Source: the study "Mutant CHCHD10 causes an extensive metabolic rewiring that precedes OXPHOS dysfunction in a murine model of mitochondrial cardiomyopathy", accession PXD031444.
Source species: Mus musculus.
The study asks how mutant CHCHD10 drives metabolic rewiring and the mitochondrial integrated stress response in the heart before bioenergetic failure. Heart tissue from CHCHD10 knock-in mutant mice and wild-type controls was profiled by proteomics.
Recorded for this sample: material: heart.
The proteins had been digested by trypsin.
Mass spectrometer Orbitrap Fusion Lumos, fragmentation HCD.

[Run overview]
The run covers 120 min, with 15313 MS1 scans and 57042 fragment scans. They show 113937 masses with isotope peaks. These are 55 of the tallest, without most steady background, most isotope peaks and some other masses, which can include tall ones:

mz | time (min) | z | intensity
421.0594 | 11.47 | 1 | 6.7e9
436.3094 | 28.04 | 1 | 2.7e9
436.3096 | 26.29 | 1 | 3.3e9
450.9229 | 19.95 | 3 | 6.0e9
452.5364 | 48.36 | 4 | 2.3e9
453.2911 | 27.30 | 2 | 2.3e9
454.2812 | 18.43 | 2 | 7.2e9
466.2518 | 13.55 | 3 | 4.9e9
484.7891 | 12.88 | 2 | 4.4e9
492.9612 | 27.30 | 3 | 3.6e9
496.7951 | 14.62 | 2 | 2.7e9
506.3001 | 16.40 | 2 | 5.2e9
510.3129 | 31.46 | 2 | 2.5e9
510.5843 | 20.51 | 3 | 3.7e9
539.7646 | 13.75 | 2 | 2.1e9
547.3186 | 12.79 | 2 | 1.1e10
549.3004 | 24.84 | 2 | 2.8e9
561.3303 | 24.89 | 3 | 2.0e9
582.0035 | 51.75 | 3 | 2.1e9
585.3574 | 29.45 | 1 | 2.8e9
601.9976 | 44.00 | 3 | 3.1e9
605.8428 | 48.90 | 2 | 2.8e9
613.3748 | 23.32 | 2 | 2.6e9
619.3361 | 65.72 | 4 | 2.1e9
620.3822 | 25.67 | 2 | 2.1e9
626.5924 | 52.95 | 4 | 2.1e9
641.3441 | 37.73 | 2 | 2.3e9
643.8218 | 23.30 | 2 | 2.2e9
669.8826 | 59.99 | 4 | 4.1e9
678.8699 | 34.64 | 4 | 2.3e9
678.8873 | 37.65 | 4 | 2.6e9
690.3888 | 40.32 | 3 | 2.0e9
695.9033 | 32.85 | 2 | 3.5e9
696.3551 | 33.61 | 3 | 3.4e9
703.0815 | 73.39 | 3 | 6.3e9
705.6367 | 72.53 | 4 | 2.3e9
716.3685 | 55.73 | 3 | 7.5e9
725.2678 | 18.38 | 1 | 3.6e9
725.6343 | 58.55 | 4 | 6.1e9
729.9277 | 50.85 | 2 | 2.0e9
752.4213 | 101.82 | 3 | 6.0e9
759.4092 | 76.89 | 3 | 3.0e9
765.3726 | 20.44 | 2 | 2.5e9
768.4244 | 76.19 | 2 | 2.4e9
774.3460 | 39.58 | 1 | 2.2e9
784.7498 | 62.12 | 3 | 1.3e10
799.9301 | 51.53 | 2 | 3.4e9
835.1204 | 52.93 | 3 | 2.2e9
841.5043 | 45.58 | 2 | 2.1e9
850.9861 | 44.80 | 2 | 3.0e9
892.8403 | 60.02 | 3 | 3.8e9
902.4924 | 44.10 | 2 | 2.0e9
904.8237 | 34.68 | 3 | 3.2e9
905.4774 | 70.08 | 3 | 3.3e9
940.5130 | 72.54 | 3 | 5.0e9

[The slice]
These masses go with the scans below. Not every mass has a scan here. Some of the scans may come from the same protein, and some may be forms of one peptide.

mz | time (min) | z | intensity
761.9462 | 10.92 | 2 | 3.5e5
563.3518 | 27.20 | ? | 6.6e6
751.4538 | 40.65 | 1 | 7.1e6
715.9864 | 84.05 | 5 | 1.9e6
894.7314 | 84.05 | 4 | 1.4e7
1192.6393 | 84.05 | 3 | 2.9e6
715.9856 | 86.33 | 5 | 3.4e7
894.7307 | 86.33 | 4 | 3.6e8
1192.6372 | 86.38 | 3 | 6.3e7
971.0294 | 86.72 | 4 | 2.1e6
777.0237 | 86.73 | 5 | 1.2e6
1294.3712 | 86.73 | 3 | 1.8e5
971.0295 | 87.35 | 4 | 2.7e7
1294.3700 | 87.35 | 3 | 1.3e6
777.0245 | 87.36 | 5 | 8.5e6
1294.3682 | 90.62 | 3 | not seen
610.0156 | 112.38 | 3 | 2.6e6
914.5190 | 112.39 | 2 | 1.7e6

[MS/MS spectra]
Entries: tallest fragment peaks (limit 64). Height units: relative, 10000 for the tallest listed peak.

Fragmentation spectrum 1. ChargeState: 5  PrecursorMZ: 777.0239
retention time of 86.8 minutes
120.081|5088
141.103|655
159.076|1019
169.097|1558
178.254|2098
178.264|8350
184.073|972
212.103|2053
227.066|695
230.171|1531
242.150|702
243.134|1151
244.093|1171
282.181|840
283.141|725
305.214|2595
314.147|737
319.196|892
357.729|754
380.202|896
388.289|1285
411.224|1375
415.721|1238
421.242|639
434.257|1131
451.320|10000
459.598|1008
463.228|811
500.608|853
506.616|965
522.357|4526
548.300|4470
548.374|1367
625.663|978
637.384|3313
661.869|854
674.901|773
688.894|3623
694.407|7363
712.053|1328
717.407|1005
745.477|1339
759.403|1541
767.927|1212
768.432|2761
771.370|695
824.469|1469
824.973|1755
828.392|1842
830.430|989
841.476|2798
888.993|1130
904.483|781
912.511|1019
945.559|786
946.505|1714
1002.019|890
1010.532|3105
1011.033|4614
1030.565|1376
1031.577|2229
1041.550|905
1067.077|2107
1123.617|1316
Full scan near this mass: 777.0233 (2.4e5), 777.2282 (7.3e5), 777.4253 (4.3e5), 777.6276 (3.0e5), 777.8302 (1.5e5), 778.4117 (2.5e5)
Explained peaks: 451.320 y1 +K[+304.2071]; 522.357 y2 +A; 637.384 y3 +N[+0.9840]; 319.196 y3 2+; 694.407 y4 +G; 841.476 y5 +F; 421.242 y5 2+; 912.511 y6 +A; 1041.550 y7 +E; 661.869 y10 2+ +PAL; 434.257 b1 +[+304.2071]-E; 548.300 b2 +N; 759.403 b4 +PN; 830.430 b5 +A; 688.894 b7 2+ +NK[+304.2071]; 717.407 b8 2+ +G; 767.927 b9 2+ +T; 824.469 b10 2+ +L; 888.993 b11 2+ +E; 946.505 b12 2+ +D; 1010.532 b13 2+ +Q; 1067.077 b14 2+ +I; 1123.617 b15 2+ +I; 1002.019 b13-NH3 2+; 141.103 int(PA-CO); 159.076 int(GT); 169.097 int(PA); 212.103 int(NP); 242.150 int(QI); 243.134 int(LE); 244.093 int(DQ); 282.181 int(PAL); 283.141 int(PNA); 314.147 int(QAN); 411.224 int(PALE); 120.081 imm F; 305.214 whole tag; 824.973 b10 2+ iso1; 1011.033 b13 2+ iso1
Best match: [+304.2071]-ENPNANK[+304.2071]GTLEDQIIQANPALEAFGN[+0.9840]AK[+304.2071]
Estimated probability: 99%
From: Myosin-6 (Myh6, Q02566)

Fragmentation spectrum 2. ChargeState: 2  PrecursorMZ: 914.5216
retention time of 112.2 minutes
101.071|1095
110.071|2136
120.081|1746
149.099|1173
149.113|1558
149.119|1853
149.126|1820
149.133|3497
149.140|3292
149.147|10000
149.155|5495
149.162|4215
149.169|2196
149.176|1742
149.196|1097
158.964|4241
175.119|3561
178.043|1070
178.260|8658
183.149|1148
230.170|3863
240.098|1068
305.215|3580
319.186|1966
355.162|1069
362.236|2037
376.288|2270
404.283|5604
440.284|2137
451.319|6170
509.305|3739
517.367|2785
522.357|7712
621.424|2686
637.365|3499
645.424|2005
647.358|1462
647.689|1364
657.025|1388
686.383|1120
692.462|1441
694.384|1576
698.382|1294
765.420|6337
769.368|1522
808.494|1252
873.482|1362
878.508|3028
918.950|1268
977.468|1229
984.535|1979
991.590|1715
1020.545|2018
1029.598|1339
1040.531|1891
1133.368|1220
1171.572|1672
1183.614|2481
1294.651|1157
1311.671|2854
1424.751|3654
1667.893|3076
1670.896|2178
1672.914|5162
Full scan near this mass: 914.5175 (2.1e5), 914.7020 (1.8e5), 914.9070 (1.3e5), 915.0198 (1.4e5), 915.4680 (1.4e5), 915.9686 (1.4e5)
Explained peaks: 175.119 y1 +R; 873.482 y9; 1020.545 y10 +F; 1183.614 y11 +Y; 1311.671 y12 +Q; 1424.751 y13 +I; 404.283 b1 +[+304.2071]-V; 517.367 b2 +I; 645.424 b3 +Q; 808.494 b4 +Y; 698.382 y7-NH3; 1294.651 y12-NH3; 376.288 a1; 101.071 imm Q; 120.081 imm F; 305.215 whole tag
Best match: [+304.2071]-VIQYFASIAAIGDR
Estimated probability: 90%
From: Myosin-6 (Myh6, Q02566)

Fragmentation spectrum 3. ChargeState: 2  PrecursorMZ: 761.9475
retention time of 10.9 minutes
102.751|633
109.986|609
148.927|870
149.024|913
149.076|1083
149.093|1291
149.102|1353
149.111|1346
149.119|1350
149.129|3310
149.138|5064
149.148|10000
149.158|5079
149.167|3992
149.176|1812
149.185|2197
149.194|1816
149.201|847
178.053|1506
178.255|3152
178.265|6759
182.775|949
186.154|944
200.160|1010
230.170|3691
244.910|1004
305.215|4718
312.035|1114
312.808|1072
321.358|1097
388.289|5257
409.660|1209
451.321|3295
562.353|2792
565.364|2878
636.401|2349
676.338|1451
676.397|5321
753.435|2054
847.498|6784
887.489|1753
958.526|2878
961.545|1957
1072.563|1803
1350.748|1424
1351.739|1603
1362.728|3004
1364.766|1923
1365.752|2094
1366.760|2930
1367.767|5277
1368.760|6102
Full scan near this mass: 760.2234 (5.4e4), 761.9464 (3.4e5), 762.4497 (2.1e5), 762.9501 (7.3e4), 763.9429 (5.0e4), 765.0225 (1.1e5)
Explained peaks: 451.321 y1 +K[+304.2071]; 565.364 y2 +N; 636.401 y3 +A; 847.498 y5 +PN; 961.545 y6 +N; 562.353 b2 +K[+304.2071]E; 676.397 b3 +N; 887.489 b5 +PN; 958.526 b6 +A; 1072.563 b7 +N; 753.435 p-NH3 2+; 305.215 whole tag
Best match: K[+304.2071]ENPNANK[+304.2071]
Estimated probability: 55%
Also possible: none of these (confidence 45%)
From: Myosin-6 (Myh6, Q02566), if the peptide is right

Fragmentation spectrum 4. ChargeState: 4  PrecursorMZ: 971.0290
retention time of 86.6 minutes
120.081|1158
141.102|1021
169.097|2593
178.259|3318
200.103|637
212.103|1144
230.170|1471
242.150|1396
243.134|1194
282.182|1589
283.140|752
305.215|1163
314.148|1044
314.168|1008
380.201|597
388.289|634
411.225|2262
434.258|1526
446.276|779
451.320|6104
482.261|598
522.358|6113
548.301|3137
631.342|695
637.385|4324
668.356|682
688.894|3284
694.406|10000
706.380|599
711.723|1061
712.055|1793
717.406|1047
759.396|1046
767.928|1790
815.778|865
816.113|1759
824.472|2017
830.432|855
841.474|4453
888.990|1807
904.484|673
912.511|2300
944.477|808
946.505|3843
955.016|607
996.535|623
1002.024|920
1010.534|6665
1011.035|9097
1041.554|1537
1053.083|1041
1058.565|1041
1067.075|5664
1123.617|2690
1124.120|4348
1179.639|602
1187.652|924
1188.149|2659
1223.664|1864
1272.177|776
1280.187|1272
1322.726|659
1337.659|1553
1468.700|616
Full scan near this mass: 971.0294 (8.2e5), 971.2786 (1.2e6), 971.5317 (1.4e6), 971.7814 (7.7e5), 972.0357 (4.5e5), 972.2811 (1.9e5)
The same neutral mass as scan 1, in a different charge state and at about the same time. The peaks in common include that scan's b15 2+, y1, y2, y3, y4, y5, y6 and y7.
Explained peaks: 451.320 y1 +K[+304.2071]; 522.358 y2 +A; 637.385 y3 +N[+0.9840]; 694.406 y4 +G; 841.474 y5 +F; 912.511 y6 +A; 1041.554 y7 +E; 1322.726 y10 +PAL; 434.258 b1 +[+304.2071]-E; 548.301 b2 +N; 759.396 b4 +PN; 830.432 b5 +A; 944.477 b6 +N; 688.894 b7 2+ +K[+304.2071]; 717.406 b8 2+ +G; 767.928 b9 2+ +T; 824.472 b10 2+ +L; 888.990 b11 2+ +E; 946.505 b12 2+ +D; 1010.534 b13 2+ +Q; 1067.075 b14 2+ +I; 1123.617 b15 2+ +I; 1187.652 b16 2+ +Q; 1280.187 b18 2+ +AN; 1002.024 b13-NH3 2+; 1058.565 b14-NH3 2+; 141.102 int(PA-CO); 169.097 int(PA); 200.103 int(QA); 212.103 int(NP); 242.150 int(QI); 243.134 int(LE); 282.182 int(PAL); 283.140 int(PNA); 314.148 int(QAN); 411.225 int(PALE); 482.261 int(PALEA); 120.081 imm F; 305.215 whole tag; 1011.035 b13 2+ iso1; 1124.120 b15 2+ iso1
Best match: [+304.2071]-ENPNANK[+304.2071]GTLEDQIIQANPALEAFGN[+0.9840]AK[+304.2071]
Estimated probability: 99%
From: Myosin-6 (Myh6, Q02566)

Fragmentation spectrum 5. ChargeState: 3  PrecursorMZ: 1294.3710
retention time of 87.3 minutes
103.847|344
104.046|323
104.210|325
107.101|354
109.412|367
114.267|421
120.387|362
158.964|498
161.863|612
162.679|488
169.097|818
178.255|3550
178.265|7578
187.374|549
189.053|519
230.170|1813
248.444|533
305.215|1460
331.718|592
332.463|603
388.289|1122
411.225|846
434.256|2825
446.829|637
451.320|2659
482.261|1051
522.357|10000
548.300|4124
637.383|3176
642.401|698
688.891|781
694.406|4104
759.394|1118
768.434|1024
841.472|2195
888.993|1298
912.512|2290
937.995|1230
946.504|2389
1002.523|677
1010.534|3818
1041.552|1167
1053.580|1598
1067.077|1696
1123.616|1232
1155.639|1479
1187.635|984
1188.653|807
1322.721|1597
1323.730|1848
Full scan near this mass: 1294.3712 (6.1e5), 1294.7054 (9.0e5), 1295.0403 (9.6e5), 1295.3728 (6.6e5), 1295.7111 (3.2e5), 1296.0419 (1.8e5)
The same neutral mass as scan 4, at another charge. Recurring here: that scan's y1, y2, y3, y4, y5, y6, y7 and y10.
Explained peaks: 451.320 y1 +K[+304.2071]; 522.357 y2 +A; 637.383 y3 +N[+0.9840]; 694.406 y4 +G; 841.472 y5 +F; 912.512 y6 +A; 1041.552 y7 +E; 1322.721 y10 +PAL; 434.256 b1 +[+304.2071]-E; 548.300 b2 +N; 759.394 b4 +PN; 688.891 b7 2+ +ANK[+304.2071]; 888.993 b11 2+; 946.504 b12 2+ +D; 1010.534 b13 2+ +Q; 1067.077 b14 2+ +I; 1123.616 b15 2+ +I; 1187.635 b16 2+ +Q; 937.995 b12-NH3 2+; 169.097 int(PA); 411.225 int(PALE); 482.261 int(PALEA); 305.215 whole tag; 1323.730 y10 iso1
Best match: [+304.2071]-ENPNANK[+304.2071]GTLEDQIIQANPALEAFGN[+0.9840]AK[+304.2071]
Estimated probability: 99%
From: Myosin-6 (Myh6, Q02566)

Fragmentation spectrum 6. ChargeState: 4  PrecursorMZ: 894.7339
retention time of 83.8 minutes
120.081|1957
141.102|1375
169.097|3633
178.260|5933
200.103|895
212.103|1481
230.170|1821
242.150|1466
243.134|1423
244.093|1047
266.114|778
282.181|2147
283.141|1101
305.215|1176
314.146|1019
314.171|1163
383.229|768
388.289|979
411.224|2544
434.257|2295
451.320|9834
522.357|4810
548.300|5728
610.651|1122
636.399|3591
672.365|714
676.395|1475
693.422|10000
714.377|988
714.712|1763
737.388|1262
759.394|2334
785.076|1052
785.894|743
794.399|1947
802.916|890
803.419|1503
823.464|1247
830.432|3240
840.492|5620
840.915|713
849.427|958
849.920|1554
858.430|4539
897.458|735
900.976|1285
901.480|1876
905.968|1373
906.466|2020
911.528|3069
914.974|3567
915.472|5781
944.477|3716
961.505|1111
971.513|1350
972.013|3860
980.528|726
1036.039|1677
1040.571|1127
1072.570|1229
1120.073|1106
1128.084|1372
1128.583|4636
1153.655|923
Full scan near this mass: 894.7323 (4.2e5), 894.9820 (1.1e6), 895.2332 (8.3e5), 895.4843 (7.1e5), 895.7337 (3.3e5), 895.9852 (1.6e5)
Explained peaks: 451.320 y1 +K[+304.2071]; 522.357 y2 +A; 636.399 y3 +N; 693.422 y4 +G; 840.492 y5 +F; 911.528 y6 +A; 1040.571 y7 +E; 1153.655 y8 +L; 244.093 b2 +EN; 1072.570 b7; 672.365 b10 2+ +GTL; 794.399 b12 2+ +ED; 858.430 b13 2+ +Q; 914.974 b14 2+ +I; 971.513 b15 2+ +I; 1128.084 b18 2+ +QAN; 676.395 y4-NH3; 823.464 y5-NH3; 785.894 b12-NH3 2+; 849.427 b13-H2O 2+; 849.920 b13-NH3 2+; 905.968 b14-H2O 2+; 906.466 b14-NH3 2+; 141.102 int(PA-CO); 169.097 int(PA); 200.103 int(QA); 212.103 int(NP); 242.150 int(QI); 243.134 int(LE); 282.181 int(PAL); 283.141 int(PNA); 314.146 int(QAN); 314.171 int(ALE); 411.224 int(PALE); 120.081 imm F; 305.215 whole tag; 915.472 b14 2+ iso1
Best match: ENPNANK[+304.2071]GTLEDQIIQANPALEAFGNAK[+304.2071]
Estimated probability: 99%
From: Myosin-6 (Myh6, Q02566)

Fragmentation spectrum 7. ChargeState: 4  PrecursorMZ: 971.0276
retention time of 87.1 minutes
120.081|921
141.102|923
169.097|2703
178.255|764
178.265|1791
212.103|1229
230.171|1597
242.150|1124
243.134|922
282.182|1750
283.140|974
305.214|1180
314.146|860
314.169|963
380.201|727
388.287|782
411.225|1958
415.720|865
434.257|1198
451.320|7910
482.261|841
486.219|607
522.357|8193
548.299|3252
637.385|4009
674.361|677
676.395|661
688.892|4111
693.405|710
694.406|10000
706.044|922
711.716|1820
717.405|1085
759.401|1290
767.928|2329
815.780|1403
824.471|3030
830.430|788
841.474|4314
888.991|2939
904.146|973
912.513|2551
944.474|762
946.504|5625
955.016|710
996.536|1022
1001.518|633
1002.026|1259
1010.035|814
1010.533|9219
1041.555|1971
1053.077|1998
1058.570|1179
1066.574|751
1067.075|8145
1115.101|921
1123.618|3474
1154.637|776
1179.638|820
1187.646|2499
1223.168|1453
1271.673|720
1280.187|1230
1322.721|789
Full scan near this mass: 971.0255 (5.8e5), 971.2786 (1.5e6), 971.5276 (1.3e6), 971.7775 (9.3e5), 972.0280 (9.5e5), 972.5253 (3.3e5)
Same neutral mass as scan 1, in a different charge state and at about the same time. The peaks in common include scan 1's b15 2+, y1, y2, y3, y4, y5, y6 and y7.
Explained peaks: 451.320 y1 +K[+304.2071]; 522.357 y2 +A; 637.385 y3 +N[+0.9840]; 694.406 y4 +G; 841.474 y5 +F; 912.513 y6 +A; 1041.555 y7 +E; 1154.637 y8 +L; 1322.721 y10 +PA; 434.257 b1 +[+304.2071]-E; 548.299 b2 +N; 759.401 b4 +PN; 830.430 b5 +A; 944.474 b6 +N; 688.892 b7 2+ +K[+304.2071]; 717.405 b8 2+ +G; 767.928 b9 2+ +T; 824.471 b10 2+ +L; 888.991 b11 2+ +E; 946.504 b12 2+ +D; 1010.533 b13 2+ +Q; 1067.075 b14 2+ +I; 1123.618 b15 2+ +I; 1187.646 b16 2+ +Q; 1223.168 b17 2+ +A; 1280.187 b18 2+ +N; 676.395 y4-H2O; 1002.026 b13-NH3 2+; 1058.570 b14-NH3 2+; 1115.101 b15-NH3 2+; 1271.673 b18-NH3 2+; 141.102 int(PA-CO); 169.097 int(PA); 212.103 int(NP); 242.150 int(QI); 243.134 int(LE); 282.182 int(PAL); 283.140 int(PNA); 314.146 int(QAN); 314.169 int(ALE); 411.225 int(PALE); 482.261 int(PALEA); 486.219 int(LEDQ); 120.081 imm F; 305.214 whole tag
Best match: [+304.2071]-ENPNANK[+304.2071]GTLEDQIIQANPALEAFGN[+0.9840]AK[+304.2071]
Estimated probability: 99%
From: Myosin-6 (Myh6, Q02566)

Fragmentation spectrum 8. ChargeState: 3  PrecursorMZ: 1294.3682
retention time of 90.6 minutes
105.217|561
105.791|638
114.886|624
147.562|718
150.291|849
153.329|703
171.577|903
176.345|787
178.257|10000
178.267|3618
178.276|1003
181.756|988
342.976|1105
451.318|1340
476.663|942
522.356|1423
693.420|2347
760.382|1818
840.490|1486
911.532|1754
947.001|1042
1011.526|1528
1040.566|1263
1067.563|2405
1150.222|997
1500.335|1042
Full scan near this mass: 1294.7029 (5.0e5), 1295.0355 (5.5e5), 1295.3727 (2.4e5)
Against scan 6, this peptide measures about 305.18 Da heavier. Shared peaks include that scan's y1, y2, y4, y5, y6 and y7. Shifted by that mass, divided by the ion's charge: scan 6's b12 2+ to 947.001, b14 2+ to 1067.563.
Explained peaks: 451.318 y1 +K[+304.2071]; 522.356 y2 +A; 693.420 y4 +GN; 840.490 y5 +F; 911.532 y6 +A; 1040.566 y7 +E; 760.382 b4; 947.001 b12 2+; 1067.563 b14 2+ +QI
Best match: [+304.2071]-ENPN[+0.9840]ANK[+304.2071]GTLEDQIIQANPALEAFGNAK[+304.2071]
Estimated probability: 60%
Also possible: [+304.2071]-EN[+0.9840]PNANK[+304.2071]GTLEDQIIQANPALEAFGNAK[+304.2071] (confidence 25%); none of these (confidence 15%)
The site of the modification is ambiguous.
From: Myosin-6 (Myh6, Q02566)

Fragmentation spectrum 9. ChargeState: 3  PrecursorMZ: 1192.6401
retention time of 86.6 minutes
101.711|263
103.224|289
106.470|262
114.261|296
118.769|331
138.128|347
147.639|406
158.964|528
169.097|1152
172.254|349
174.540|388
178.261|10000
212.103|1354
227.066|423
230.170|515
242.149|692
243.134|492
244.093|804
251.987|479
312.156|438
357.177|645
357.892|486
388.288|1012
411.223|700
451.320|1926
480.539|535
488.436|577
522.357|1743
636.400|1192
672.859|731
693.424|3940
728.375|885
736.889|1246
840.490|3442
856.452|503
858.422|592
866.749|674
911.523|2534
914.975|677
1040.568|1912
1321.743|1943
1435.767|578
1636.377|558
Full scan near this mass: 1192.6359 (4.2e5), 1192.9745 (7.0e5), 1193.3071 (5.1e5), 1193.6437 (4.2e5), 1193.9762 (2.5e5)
Same neutral mass as scan 6, in a different charge state, but 3 min later. The peaks in common include scan 6's b14 2+, y1, y2, y3, y4, y5, y6 and y7.
Explained peaks: 451.320 y1 +K[+304.2071]; 522.357 y2 +A; 636.400 y3 +N; 693.424 y4 +G; 840.490 y5 +F; 911.523 y6 +A; 1040.568 y7 +E; 1321.743 y10 +PAL; 244.093 b2 +EN; 736.889 b11 2+; 858.422 b13 2+ +DQ; 914.975 b14 2+ +I; 227.066 b2-NH3; 728.375 b11-NH3 2+; 169.097 int(PA); 212.103 int(NP); 242.149 int(QI); 243.134 int(LE); 357.177 int(DQI); 411.223 int(PALE)
Best match: ENPNANK[+304.2071]GTLEDQIIQANPALEAFGNAK[+304.2071]
Estimated probability: 90%
From: Myosin-6 (Myh6, Q02566)

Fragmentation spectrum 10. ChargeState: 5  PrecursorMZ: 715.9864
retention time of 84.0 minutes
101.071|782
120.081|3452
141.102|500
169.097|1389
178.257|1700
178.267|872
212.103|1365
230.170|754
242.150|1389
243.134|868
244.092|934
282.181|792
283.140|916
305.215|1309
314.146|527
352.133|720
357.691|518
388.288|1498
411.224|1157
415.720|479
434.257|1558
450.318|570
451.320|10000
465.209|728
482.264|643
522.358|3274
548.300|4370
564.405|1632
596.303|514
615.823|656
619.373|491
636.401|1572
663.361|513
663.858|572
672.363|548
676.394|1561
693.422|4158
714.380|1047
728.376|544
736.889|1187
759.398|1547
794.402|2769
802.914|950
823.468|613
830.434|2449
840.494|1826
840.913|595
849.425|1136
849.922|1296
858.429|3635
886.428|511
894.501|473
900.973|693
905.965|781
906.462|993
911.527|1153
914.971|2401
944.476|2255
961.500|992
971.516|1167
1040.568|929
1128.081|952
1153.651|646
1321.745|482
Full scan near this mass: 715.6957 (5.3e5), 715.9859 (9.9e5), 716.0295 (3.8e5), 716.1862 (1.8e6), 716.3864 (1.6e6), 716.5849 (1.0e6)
Same neutral mass as scan 9, at another charge, but 3 min earlier. Recurring here: that scan's y1, y2, y3, y4, y5, y6, y7 and y10.
Explained peaks: 451.320 y1 +K[+304.2071]; 522.358 y2 +A; 636.401 y3 +N; 693.422 y4 +G; 840.494 y5 +F; 911.527 y6 +A; 1040.568 y7 +E; 1153.651 y8 +L; 1321.745 y10 +PA; 244.092 b2 +EN; 615.823 b9 2+; 672.363 b10 2+ +L; 736.889 b11 2+ +E; 794.402 b12 2+ +D; 858.429 b13 2+ +Q; 914.971 b14 2+ +I; 971.516 b15 2+ +I; 1128.081 b18 2+ +QAN; 619.373 y3-NH3; 676.394 y4-NH3; 823.468 y5-NH3; 894.501 y6-NH3; 663.361 b10-H2O 2+; 663.858 b10-NH3 2+; 728.376 b11-NH3 2+; 849.425 b13-H2O 2+; 849.922 b13-NH3 2+; 905.965 b14-H2O 2+; 906.462 b14-NH3 2+; 141.102 int(PA-CO); 169.097 int(PA); 212.103 int(NP); 242.150 int(QI); 243.134 int(LE); 282.181 int(PAL); 283.140 int(PNA); 314.146 int(QAN); 411.224 int(PALE); 482.264 int(PALEA); 101.071 imm Q; 120.081 imm F; 305.215 whole tag
Best match: ENPNANK[+304.2071]GTLEDQIIQANPALEAFGNAK[+304.2071]
Estimated probability: 99%
From: Myosin-6 (Myh6, Q02566)

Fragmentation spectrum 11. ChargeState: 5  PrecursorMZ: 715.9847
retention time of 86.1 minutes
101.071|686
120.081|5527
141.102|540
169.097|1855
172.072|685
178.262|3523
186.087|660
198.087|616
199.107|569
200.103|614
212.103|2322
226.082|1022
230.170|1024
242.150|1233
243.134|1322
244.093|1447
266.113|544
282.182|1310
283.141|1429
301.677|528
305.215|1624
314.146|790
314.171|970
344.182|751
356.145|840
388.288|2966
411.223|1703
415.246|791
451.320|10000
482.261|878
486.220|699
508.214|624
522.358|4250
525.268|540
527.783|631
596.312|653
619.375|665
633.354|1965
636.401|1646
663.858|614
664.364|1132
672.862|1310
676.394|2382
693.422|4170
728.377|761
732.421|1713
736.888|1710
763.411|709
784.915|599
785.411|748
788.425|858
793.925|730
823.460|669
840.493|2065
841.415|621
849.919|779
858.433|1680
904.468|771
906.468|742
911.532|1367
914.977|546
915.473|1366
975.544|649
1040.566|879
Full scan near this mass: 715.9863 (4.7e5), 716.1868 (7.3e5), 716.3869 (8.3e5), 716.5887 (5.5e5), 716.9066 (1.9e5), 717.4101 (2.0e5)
The same precursor as scan 10, but 2 min later. Recurring here: that scan's b14 2+, y1, y2, y3, y4, y5, y6 and y7.
Explained peaks: 451.320 y1 +K[+304.2071]; 522.358 y2 +A; 636.401 y3 +N; 693.422 y4 +G; 840.493 y5 +F; 911.532 y6 +A; 1040.566 y7 +E; 244.093 b2 +EN; 736.888 b11 2+; 858.433 b13 2+ +DQ; 914.977 b14 2+ +I; 619.375 y3-NH3; 676.394 y4-NH3; 823.460 y5-NH3; 226.082 b2-H2O; 508.214 b5-H2O; 527.783 b7-H2O 2+; 663.858 b10-NH3 2+; 728.377 b11-NH3 2+; 849.919 b13-NH3 2+; 906.468 b14-NH3 2+; 141.102 int(PA-CO); 169.097 int(PA); 172.072 int(GN); 186.087 int(NA); 200.103 int(QA); 212.103 int(NP); 242.150 int(QI); 243.134 int(LE); 282.182 int(PAL); 283.141 int(PNA); 314.146 int(QAN); 314.171 int(ALE); 344.182 int(TLE); 411.223 int(PALE); 482.261 int(PALEA); 486.220 int(LEDQ); 101.071 imm Q; 120.081 imm F; 305.215 whole tag
Best match: ENPNANK[+304.2071]GTLEDQIIQANPALEAFGNAK[+304.2071]
Estimated probability: 90%
From: Myosin-6 (Myh6, Q02566)

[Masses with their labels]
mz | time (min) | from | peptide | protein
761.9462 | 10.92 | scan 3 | K[+304.2071]ENPNANK[+304.2071] (uncertain) | Myh6, if the peptide is right
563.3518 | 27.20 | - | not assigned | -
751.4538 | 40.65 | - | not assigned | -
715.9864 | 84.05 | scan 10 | ENPNANK[+304.2071]GTLEDQIIQANPALEAFGNAK[+304.2071] | Myh6
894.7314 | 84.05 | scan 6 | ENPNANK[+304.2071]GTLEDQIIQANPALEAFGNAK[+304.2071] | Myh6
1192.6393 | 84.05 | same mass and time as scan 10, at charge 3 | ENPNANK[+304.2071]GTLEDQIIQANPALEAFGNAK[+304.2071] | Myh6
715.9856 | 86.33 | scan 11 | ENPNANK[+304.2071]GTLEDQIIQANPALEAFGNAK[+304.2071] | Myh6
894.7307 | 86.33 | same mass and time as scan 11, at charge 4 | ENPNANK[+304.2071]GTLEDQIIQANPALEAFGNAK[+304.2071] | Myh6
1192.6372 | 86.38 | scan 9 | ENPNANK[+304.2071]GTLEDQIIQANPALEAFGNAK[+304.2071] | Myh6
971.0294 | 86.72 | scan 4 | [+304.2071]-ENPNANK[+304.2071]GTLEDQIIQANPALEAFGN[+0.9840]AK[+304.2071] | Myh6
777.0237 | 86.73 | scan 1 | [+304.2071]-ENPNANK[+304.2071]GTLEDQIIQANPALEAFGN[+0.9840]AK[+304.2071] | Myh6
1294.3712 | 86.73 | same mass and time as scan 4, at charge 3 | [+304.2071]-ENPNANK[+304.2071]GTLEDQIIQANPALEAFGN[+0.9840]AK[+304.2071] | Myh6
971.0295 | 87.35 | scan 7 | [+304.2071]-ENPNANK[+304.2071]GTLEDQIIQANPALEAFGN[+0.9840]AK[+304.2071] | Myh6
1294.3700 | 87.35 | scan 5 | [+304.2071]-ENPNANK[+304.2071]GTLEDQIIQANPALEAFGN[+0.9840]AK[+304.2071] | Myh6
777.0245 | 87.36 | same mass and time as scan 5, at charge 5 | [+304.2071]-ENPNANK[+304.2071]GTLEDQIIQANPALEAFGN[+0.9840]AK[+304.2071] | Myh6
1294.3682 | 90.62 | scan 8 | [+304.2071]-ENPN[+0.9840]ANK[+304.2071]GTLEDQIIQANPALEAFGNAK[+304.2071] (site uncertain) | Myh6
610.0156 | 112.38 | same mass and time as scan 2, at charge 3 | [+304.2071]-VIQYFASIAAIGDR | Myh6
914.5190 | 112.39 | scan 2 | [+304.2071]-VIQYFASIAAIGDR | Myh6

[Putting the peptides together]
- Scans 1, 2, 4, 5, 6, 7, 8, 9, 10 and 11: 2 peptides of Myosin-6 (Myh6, Q02566). These scans cover residues 191-204 and 208-235 of its 1938 residues. Scan 3 may belong here too.